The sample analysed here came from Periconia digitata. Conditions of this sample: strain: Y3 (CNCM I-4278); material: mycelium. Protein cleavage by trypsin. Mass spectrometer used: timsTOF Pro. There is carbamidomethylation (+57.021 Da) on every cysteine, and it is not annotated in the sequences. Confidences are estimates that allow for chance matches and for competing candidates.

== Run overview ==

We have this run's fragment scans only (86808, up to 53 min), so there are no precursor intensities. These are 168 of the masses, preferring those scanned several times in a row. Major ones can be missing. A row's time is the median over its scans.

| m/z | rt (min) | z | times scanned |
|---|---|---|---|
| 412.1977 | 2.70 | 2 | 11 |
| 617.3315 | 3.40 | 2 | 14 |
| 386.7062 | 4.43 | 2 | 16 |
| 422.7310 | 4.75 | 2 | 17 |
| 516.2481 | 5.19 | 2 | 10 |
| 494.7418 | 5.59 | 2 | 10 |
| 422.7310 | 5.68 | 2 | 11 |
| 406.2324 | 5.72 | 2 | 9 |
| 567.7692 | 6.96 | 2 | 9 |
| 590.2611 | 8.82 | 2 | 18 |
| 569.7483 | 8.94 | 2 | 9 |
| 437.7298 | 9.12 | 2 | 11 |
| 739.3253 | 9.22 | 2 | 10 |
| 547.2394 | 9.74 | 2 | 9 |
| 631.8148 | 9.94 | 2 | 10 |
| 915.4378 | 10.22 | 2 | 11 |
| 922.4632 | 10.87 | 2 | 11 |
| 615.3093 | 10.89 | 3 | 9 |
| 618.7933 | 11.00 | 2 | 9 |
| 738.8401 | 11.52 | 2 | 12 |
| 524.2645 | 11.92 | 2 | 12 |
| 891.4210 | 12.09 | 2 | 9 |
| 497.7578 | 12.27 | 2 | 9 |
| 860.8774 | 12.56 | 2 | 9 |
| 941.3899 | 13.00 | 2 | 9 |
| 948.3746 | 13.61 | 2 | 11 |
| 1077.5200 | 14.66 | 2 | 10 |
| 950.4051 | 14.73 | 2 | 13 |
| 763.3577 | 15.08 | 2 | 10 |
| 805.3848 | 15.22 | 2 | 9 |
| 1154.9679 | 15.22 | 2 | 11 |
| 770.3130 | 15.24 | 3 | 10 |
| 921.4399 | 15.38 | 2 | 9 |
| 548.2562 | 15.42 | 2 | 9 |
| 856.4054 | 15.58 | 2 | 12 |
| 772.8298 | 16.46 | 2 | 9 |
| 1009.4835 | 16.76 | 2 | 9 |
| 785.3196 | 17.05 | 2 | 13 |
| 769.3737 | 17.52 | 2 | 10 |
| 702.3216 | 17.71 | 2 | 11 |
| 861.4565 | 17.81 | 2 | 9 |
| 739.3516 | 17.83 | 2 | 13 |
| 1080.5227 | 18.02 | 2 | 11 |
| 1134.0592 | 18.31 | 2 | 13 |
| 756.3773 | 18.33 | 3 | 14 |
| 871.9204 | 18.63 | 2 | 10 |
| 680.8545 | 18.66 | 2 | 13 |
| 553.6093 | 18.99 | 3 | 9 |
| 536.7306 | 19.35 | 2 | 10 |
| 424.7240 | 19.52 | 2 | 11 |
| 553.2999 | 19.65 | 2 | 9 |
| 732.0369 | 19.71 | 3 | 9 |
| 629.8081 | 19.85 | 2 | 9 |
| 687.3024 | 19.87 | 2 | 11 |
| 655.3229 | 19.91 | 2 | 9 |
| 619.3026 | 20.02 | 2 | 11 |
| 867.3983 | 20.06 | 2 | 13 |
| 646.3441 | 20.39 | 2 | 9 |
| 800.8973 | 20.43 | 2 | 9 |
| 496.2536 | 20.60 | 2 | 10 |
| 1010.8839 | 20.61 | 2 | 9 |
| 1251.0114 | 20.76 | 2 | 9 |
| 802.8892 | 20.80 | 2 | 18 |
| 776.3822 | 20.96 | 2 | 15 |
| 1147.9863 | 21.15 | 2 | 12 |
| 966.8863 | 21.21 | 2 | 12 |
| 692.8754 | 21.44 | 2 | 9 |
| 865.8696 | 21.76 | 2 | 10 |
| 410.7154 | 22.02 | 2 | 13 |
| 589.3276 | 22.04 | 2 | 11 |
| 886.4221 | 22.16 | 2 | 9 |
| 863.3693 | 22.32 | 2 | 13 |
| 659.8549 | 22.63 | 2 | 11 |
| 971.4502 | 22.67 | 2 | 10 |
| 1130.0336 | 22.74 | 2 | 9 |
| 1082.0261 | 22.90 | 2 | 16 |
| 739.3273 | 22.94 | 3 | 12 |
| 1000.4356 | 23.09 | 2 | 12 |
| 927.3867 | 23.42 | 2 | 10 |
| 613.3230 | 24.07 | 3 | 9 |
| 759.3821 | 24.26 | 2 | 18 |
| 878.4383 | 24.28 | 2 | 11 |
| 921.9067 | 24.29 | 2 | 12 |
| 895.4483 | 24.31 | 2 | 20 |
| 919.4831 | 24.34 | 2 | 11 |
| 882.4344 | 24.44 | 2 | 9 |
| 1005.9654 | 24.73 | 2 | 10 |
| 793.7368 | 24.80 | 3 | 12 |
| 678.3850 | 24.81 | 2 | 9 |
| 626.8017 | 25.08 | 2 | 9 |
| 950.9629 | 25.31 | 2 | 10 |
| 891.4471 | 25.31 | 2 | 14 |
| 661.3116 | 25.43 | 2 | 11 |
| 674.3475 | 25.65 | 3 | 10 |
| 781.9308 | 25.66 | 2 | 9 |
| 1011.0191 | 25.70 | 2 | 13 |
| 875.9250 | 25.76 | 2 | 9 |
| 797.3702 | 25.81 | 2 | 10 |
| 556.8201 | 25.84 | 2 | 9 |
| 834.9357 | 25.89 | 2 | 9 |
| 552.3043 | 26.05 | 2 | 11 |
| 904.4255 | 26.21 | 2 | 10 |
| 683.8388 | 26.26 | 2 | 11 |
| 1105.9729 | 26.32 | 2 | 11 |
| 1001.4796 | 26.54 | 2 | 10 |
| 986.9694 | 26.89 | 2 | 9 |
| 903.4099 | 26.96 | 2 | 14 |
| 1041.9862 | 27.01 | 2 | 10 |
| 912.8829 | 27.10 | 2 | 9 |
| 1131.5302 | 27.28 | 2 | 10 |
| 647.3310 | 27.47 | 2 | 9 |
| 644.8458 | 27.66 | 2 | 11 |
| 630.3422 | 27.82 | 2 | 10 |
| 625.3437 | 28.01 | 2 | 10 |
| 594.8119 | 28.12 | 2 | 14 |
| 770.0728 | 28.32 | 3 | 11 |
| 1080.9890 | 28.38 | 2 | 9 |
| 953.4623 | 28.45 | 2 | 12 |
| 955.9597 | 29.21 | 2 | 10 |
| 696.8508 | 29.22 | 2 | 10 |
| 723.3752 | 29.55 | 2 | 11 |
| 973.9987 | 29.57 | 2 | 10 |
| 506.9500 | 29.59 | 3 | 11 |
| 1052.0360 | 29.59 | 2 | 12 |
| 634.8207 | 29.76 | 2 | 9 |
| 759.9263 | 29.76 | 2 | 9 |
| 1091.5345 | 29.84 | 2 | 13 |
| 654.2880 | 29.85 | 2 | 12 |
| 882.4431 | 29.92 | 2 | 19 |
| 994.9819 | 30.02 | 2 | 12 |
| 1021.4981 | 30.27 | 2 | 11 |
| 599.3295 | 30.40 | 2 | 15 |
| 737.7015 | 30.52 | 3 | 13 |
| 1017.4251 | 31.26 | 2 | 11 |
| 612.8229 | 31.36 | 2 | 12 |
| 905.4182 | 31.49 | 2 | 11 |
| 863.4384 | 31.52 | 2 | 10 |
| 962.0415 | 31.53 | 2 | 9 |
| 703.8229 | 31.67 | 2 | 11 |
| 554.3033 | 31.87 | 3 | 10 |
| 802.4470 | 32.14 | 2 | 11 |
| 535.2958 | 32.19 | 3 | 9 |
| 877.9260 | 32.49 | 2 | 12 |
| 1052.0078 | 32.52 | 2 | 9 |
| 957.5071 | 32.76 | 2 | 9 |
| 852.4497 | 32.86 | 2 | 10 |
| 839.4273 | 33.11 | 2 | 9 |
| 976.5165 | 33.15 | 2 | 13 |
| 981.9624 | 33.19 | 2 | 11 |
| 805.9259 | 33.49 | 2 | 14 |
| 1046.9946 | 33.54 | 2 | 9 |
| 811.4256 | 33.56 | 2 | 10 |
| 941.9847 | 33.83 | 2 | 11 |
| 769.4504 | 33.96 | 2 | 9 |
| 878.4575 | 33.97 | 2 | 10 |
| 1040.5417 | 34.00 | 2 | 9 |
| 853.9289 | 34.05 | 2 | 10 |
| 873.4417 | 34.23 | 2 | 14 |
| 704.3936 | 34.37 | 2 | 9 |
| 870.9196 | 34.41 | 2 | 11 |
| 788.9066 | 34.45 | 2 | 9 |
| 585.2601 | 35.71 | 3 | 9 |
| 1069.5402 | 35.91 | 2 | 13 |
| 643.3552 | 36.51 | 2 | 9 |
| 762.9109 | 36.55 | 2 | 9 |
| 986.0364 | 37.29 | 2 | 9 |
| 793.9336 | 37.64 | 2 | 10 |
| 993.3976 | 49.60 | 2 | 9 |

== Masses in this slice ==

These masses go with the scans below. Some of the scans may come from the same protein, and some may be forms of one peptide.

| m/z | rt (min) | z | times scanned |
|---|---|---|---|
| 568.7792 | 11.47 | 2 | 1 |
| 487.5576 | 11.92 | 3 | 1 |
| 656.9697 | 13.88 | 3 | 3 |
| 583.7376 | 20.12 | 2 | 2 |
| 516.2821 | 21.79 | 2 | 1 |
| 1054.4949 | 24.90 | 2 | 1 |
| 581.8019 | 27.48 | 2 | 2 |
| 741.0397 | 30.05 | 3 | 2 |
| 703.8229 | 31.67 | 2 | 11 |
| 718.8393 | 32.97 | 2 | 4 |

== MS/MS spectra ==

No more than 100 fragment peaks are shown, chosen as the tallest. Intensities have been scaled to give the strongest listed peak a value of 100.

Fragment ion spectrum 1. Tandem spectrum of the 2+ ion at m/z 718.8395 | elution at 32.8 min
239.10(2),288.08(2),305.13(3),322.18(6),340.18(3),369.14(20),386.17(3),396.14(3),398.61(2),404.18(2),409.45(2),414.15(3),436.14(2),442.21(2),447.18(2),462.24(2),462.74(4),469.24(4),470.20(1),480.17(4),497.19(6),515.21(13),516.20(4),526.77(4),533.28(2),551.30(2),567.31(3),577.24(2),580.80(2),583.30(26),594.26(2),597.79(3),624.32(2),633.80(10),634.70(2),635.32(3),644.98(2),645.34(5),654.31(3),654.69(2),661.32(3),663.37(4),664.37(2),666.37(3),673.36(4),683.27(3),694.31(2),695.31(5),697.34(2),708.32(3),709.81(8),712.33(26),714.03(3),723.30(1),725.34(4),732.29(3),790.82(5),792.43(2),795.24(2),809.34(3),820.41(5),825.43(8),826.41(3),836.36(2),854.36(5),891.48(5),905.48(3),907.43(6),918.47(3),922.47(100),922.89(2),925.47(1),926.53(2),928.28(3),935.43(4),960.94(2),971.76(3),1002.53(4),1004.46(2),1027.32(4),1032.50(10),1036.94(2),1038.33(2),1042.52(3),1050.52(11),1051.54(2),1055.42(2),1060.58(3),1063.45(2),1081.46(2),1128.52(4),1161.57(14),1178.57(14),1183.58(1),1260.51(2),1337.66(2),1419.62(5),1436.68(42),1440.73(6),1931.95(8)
Sequence: EEQQPLENFFR - secure, 99%
Fragment annotation:
- y2+, 322.18
- y3+, 469.24
- y4+, 583.30
- y5+, 712.33
- y6+, 825.43
- y7+, 922.47
- y8+, 1050.52
- y9+, 1178.57
- y10++, 654.31
- b4+, 515.21
- b6+, 725.34
- y5-H2O+, 694.31
- y5-NH3+, 695.31
- y8-H2O+, 1032.50
- y9-NH3+, 1161.57
- y9-H2O++, 580.80
- b3-H2O+, 369.14
- b4-H2O+, 497.19
- b5-H2O+, 594.26
- b6-NH3+, 708.32
- b7-H2O+, 836.36
- precursor+, 1436.68
- int(PLE), 340.18
- int(EQQ), 386.17

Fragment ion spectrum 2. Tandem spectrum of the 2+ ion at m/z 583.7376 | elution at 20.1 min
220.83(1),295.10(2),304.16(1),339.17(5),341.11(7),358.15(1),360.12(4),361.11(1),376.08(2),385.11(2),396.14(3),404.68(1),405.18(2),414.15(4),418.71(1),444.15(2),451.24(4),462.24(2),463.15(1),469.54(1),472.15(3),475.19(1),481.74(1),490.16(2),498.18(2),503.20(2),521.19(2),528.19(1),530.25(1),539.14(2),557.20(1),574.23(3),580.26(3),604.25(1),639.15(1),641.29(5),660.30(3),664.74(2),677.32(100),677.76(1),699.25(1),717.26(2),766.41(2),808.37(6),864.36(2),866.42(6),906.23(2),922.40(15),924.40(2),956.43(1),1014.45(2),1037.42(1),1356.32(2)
Sequence: EDGGMPEFER - secure, 99%
Fragment annotation:
- y2+, 304.16
- y3+, 451.24
- y5+, 677.32
- y5++, 339.17
- y6+, 808.37
- y6++, 404.68
- y8+, 922.40
- y9+, 1037.42
- b5+, 490.16
- y5-NH3+, 660.30
- b4-H2O+, 341.11
- b5-H2O+, 472.15

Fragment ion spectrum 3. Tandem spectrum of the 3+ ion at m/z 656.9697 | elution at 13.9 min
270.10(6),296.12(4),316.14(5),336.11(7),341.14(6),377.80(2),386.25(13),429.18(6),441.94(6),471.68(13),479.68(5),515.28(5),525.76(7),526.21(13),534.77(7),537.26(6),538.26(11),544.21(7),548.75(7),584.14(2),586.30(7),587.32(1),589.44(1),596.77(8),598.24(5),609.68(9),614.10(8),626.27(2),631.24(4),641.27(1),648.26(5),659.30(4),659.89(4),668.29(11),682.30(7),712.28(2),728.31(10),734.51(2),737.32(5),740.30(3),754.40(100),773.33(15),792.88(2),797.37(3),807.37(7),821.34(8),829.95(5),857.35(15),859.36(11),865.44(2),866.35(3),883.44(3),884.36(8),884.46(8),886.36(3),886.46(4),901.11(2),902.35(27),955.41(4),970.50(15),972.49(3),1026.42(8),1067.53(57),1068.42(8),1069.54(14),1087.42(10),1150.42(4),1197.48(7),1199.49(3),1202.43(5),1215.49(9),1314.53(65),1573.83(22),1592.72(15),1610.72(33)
Sequence: no peptide assigned

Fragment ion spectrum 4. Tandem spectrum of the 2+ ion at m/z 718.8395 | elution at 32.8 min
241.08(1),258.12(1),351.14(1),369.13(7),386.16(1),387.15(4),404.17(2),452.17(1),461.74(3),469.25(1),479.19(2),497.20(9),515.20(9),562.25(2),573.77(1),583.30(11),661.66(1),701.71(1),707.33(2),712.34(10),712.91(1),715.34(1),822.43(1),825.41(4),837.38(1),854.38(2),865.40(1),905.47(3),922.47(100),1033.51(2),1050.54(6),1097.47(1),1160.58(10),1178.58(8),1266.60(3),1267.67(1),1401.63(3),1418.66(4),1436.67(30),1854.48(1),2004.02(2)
The same precursor as scan 1 and at about the same time. Shared peaks include scan 1's b4+, y3+, y4+, y5+, y6+, y7+, y8+ and y9+.
Sequence: EEQQPLENFFR - secure, 99%
Fragment annotation:
- y3+, 469.25
- y4+, 583.30
- y5+, 712.34
- y6+, 825.41
- y7+, 922.47
- y7++, 461.74
- y8+, 1050.54
- y9+, 1178.58
- b3+, 387.15
- b4+, 515.20
- b7+, 854.38
- y8-NH3+, 1033.51
- y9-H2O+, 1160.58
- b2-H2O+, 241.08
- b3-H2O+, 369.13
- b4-H2O+, 497.20
- b6-H2O+, 707.33
- b9-H2O+, 1097.47
- precursor+, 1436.67

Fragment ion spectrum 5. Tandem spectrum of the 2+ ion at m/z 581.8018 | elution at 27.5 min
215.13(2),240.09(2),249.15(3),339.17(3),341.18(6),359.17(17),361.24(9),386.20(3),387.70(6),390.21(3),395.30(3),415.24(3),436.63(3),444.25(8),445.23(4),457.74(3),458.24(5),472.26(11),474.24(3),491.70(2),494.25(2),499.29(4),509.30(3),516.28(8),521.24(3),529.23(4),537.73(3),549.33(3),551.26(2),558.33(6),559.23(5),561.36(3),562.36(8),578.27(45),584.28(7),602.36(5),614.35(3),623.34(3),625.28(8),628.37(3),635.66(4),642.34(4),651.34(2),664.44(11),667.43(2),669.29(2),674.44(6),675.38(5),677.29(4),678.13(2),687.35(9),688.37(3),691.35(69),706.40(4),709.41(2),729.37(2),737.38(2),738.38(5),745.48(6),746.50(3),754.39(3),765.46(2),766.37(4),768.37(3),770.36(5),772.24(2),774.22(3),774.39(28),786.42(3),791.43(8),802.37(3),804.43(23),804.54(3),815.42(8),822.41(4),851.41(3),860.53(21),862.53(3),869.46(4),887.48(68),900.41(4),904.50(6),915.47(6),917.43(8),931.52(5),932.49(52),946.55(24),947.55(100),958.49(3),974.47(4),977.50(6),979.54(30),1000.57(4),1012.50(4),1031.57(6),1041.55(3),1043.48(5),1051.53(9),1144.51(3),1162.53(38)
Sequence: MVQILGMSQR - secure, 99%
Fragment annotation:
- y3+, 390.21
- y5+, 578.27
- y6+, 691.35
- y7+, 804.43
- y8+, 932.49
- y9+, 1031.57
- y9++, 516.28
- b3+, 359.17
- b4+, 472.26
- y7-H2O+, 786.42
- y8-NH3+, 915.47
- y8-H2O++, 457.74
- y8-NH3++, 458.24
Further peaks fit a co-eluting peptide: TISNALTVTLK, charge 2, m/z 580.84; its peaks: y3+ 361.24, y6+ 674.44, y7+ 745.48, y9+ 946.55

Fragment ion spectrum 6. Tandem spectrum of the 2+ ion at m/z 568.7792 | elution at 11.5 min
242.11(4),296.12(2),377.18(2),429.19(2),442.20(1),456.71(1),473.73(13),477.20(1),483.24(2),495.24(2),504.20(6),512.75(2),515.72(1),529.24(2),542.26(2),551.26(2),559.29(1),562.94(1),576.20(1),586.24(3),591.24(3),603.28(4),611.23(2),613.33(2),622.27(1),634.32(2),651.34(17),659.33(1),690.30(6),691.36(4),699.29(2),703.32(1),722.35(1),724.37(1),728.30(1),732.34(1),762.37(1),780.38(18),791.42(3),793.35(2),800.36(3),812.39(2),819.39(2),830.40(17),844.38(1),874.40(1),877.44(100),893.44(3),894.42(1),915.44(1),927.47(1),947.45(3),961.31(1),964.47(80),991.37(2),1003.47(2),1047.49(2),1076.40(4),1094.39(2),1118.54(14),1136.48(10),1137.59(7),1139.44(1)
Sequence: ATSPENYVQK - probable, 90%
Fragment annotation:
- y5+, 651.34
- y6+, 780.38
- y7+, 877.44
- y8+, 964.47
- y5-NH3+, 634.32
- y6-H2O+, 762.37
- y8-NH3+, 947.45
- y8-H2O++, 473.73
- b8-H2O+, 844.38
- int(PENYV), 603.28

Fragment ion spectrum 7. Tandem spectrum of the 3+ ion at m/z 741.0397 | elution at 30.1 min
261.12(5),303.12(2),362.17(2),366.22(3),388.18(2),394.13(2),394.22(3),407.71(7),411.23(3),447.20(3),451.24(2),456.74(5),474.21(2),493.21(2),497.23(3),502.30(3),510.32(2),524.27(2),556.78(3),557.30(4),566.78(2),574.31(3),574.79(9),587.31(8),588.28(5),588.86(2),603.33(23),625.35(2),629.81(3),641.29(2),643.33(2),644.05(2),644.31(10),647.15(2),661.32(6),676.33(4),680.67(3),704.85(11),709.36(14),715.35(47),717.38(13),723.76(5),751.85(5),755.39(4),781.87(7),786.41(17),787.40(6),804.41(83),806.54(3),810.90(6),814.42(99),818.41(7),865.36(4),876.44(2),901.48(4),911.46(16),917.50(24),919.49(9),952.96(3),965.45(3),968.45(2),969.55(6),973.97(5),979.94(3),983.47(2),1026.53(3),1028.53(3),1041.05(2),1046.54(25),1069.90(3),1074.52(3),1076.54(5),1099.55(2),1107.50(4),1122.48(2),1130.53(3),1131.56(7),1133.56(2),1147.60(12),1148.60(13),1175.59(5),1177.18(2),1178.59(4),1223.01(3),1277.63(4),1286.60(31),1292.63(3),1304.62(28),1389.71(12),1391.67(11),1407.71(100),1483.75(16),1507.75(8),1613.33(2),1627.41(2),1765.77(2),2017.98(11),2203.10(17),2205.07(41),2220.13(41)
Sequence: NRPAFEVPYTEISNTNLAGK - secure, 99%
Fragment annotation:
- y5+, 502.30
- y7+, 717.38
- y8+, 804.41
- y9+, 917.50
- y10+, 1046.54
- y11+, 1147.60
- y11++, 574.31
- y13+, 1407.71
- y15++, 818.41
- b6+, 715.35
- b7+, 814.42
- b7++, 407.71
- b8+, 911.46
- b9+, 1074.52
- b10+, 1175.59
- b11+, 1304.62
- b12++, 709.36
- b17++, 973.97
- b18+, 2017.98
- y8-H2O+, 786.41
- y8-NH3+, 787.40
- y10-H2O+, 1028.53
- y12-H2O+, 1292.63
- y13-H2O+, 1389.71
- b11-H2O+, 1286.60
- b11-NH3++, 644.31
- b17-NH3++, 965.45
- int(PYT), 362.17
- y11+ isotope, 1148.60

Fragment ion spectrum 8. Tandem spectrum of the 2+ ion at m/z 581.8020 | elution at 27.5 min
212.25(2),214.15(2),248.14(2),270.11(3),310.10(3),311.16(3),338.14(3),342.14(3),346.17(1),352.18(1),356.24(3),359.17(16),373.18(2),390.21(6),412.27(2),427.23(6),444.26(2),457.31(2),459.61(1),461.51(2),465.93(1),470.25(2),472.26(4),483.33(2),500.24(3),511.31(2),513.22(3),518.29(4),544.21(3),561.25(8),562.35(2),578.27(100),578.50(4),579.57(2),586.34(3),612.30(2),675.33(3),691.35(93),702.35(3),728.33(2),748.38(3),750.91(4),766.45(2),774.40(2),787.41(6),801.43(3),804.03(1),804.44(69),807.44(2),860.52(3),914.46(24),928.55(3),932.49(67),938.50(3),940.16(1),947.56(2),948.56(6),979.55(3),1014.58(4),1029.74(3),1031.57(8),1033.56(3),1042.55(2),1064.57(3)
Same precursor as scan 5 and at about the same time. Recurring here: that scan's b3+, b4+, y3+, y5+, y6+, y7+, y8+ and y9+.
Sequence: MVQILGMSQR - secure, 99%
Fragment annotation:
- y3+, 390.21
- y5+, 578.27
- y6+, 691.35
- y7+, 804.44
- y8+, 932.49
- y9+, 1031.57
- b3+, 359.17
- b4+, 472.26
- y3-NH3+, 373.18
- y5-NH3+, 561.25
- y7-NH3+, 787.41
- y8-H2O+, 914.46
- b3-NH3+, 342.14
- a4+, 444.26

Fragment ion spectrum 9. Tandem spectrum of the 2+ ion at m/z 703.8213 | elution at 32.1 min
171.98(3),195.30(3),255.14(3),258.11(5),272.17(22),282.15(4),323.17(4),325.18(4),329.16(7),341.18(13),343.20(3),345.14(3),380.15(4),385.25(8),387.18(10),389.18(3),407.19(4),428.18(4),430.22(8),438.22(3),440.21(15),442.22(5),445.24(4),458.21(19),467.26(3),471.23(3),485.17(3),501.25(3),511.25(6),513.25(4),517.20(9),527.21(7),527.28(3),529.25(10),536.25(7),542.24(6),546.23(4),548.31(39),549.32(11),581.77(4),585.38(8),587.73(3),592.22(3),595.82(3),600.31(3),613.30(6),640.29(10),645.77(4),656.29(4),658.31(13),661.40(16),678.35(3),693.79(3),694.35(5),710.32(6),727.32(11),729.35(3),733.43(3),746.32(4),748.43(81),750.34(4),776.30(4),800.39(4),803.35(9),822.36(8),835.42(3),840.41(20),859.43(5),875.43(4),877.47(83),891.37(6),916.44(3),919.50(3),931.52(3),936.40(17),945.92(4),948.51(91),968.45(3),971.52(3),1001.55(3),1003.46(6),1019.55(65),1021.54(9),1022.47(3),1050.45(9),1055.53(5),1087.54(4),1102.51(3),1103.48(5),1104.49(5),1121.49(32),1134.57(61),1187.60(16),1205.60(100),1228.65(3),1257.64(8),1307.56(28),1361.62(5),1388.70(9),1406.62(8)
Sequence: not identified
Several fragments fit a peptide of similar m/z: SIADAAESIYIPR, charge 2, m/z 703.36; its peaks: b4+ 387.18, b7+ 658.31, y6+ 748.43, y8+ 948.51, y9+ 1019.55, b11+ 1134.57

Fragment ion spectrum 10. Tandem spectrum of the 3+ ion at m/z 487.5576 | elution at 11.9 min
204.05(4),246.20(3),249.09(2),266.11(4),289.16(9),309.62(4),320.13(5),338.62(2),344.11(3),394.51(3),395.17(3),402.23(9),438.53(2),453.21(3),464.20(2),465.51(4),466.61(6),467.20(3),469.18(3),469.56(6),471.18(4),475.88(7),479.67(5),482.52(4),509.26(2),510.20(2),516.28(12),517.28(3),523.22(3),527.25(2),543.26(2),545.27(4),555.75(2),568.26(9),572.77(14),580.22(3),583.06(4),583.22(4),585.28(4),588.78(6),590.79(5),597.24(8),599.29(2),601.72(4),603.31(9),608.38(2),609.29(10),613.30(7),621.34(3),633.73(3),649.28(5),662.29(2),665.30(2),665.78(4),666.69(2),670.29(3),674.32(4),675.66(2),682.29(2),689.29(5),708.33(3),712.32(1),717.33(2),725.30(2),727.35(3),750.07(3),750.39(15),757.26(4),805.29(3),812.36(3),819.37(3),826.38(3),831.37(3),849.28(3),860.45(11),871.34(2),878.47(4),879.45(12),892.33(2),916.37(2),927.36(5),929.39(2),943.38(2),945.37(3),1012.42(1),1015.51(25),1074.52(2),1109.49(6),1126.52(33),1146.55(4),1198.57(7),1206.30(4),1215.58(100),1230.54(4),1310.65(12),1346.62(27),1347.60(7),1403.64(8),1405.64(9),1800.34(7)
Sequence: GGMAEHQFSNINR - secure, 99%
Fragment annotation:
- y2+, 289.16
- y4+, 516.28
- y5+, 603.31
- y6+, 750.39
- y8+, 1015.51
- y9++, 572.77
- y10+, 1215.58
- y11+, 1346.62
- y12+, 1403.64
- b6+, 583.22
- b9+, 945.37
- y7-H2O+, 860.45
- y9-H2O+, 1126.52
- y10-NH3+, 1198.57
- y10-H2O++, 599.29
- y11-NH3++, 665.30
- b9-H2O+, 927.36
- b9-H2O++, 464.20
- int(EHQ), 395.17

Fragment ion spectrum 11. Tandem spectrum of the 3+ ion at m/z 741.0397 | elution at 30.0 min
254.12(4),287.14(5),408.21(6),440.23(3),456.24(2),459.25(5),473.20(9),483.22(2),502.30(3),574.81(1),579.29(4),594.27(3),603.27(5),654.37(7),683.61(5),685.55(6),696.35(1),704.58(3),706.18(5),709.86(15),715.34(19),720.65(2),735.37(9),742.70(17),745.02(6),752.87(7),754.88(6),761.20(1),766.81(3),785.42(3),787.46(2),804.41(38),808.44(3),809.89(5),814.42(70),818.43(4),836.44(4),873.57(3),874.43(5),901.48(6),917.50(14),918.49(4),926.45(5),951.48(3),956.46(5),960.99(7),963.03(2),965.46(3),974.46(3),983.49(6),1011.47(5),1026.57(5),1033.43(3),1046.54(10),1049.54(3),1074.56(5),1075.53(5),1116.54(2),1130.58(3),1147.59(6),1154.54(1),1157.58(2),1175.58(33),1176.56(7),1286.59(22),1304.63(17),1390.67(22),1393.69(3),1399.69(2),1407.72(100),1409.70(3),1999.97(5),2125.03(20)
The same precursor as scan 7 and at about the same time. The peaks in common include scan 7's b10+, b11+, y5+, y8+, y9+, y10+, y11+ and y13+.
Sequence: NRPAFEVPYTEISNTNLAGK - secure, 99%
Fragment annotation:
- y5+, 502.30
- y8+, 804.41
- y9+, 917.50
- y9++, 459.25
- y10+, 1046.54
- y11+, 1147.59
- y13+, 1407.72
- y15++, 818.43
- b6+, 715.34
- b7+, 814.42
- b8++, 456.24
- b9+, 1074.56
- b10+, 1175.58
- b11+, 1304.63
- b13++, 752.87
- b14++, 809.89
- y11-NH3+, 1130.58
- y13-NH3+, 1390.67
- b10-H2O+, 1157.58
- b10-H2O++, 579.29
- b11-H2O+, 1286.59
- b12-H2O+, 1399.69
- b17-NH3++, 965.46
- b18-H2O+, 1999.97
- precursor-NH3+++, 735.37

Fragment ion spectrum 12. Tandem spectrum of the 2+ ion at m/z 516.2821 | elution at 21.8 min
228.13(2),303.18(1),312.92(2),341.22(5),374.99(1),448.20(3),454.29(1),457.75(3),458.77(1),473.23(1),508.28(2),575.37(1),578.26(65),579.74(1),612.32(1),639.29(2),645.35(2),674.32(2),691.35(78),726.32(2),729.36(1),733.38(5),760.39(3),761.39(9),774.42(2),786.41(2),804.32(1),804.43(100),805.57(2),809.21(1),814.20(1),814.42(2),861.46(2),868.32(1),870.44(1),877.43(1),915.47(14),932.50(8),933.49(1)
Compared with scan 5, this peptide measures about 131.04 Da lighter. Recurring here: that scan's y5+, y6+, y7+ and y8+. Moved by the same mass: that scan's b3+ to 228.13 (b2+ here), b4+ to 341.22 (b3+ here).
Sequence: VQILGMSQR - secure, 99%
Fragment annotation:
- y2+, 303.18
- y5+, 578.26
- y6+, 691.35
- y7+, 804.43
- y8+, 932.50
- b2+, 228.13
- b3+, 341.22
- y6-NH3+, 674.32
- y8-NH3+, 915.47
- y8-H2O++, 457.75

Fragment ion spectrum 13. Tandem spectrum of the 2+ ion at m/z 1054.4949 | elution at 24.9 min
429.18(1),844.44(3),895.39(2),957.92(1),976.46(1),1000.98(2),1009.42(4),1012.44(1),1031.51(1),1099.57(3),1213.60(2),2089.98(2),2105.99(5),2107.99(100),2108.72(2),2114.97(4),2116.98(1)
Sequence: TGMTGGGGLYNPSAPATEEAVK - uncertain, 60%; anything else - uncertain, 40%
Fragment annotation:
- y8+, 844.44
- y11+, 1099.57
- y12+, 1213.60
- b10+, 895.39
- b11+, 1009.42
- precursor+, 2107.99

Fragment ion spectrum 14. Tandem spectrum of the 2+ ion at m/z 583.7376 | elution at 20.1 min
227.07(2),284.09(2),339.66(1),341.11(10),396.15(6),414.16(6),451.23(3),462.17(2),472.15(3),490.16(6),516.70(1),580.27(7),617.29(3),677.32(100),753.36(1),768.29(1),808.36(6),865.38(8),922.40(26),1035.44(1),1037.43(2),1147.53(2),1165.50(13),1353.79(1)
The same precursor as scan 2 and at about the same time. Recurring here: scan 2's b5+, y3+, y5+, y6+, y8+ and y9+.
Sequence: EDGGMPEFER - secure, 99%
Fragment annotation:
- y3+, 451.23
- y4+, 580.27
- y5+, 677.32
- y6+, 808.36
- y7+, 865.38
- y8+, 922.40
- y9+, 1037.43
- b5+, 490.16
- b3-H2O+, 284.09
- b4-H2O+, 341.11
- b5-H2O+, 472.15
- a5+, 462.17

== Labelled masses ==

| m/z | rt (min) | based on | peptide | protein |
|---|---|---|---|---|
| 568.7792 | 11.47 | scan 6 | ATSPENYVQK | Uncharacterized protein (A0A9W4UF67) |
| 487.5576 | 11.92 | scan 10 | GGMAEHQFSNINR | FACT complex subunit POB3 (A0A9W4XSE9) |
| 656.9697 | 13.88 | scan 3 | unknown | - |
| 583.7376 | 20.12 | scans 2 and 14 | EDGGMPEFER | Uncharacterized protein (A0A9W4UF67) |
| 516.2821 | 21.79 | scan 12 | VQILGMSQR | Uncharacterized protein (A0A9W4UF67) |
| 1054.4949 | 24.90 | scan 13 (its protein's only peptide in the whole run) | TGMTGGGGLYNPSAPATEEAVK (uncertain) | Sedlin (A0A9W4UVT1), if the peptide is right (rests on one peptide) |
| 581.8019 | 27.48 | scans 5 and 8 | MVQILGMSQR | Uncharacterized protein (A0A9W4UF67) |
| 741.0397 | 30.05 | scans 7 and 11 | NRPAFEVPYTEISNTNLAGK | FACT complex subunit POB3 (A0A9W4XSE9) |
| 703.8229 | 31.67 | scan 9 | unknown | - |
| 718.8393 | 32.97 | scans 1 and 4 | EEQQPLENFFR | FACT complex subunit POB3 (A0A9W4XSE9) |

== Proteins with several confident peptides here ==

- Scans 1, 4, 7, 10 and 11: 3 peptides of FACT complex subunit POB3 (PDIGIT_LOCUS8944, A0A9W4XSE9). These scans cover residues 160-179 and 477-500 of its 605 residues.
- Scans 2, 5, 6, 8, 12 and 14: 4 peptides of Uncharacterized protein (PDIGIT_LOCUS7940, A0A9W4UF67). These scans cover residues 104-113, 171-180 and 324-333 of its 335 residues.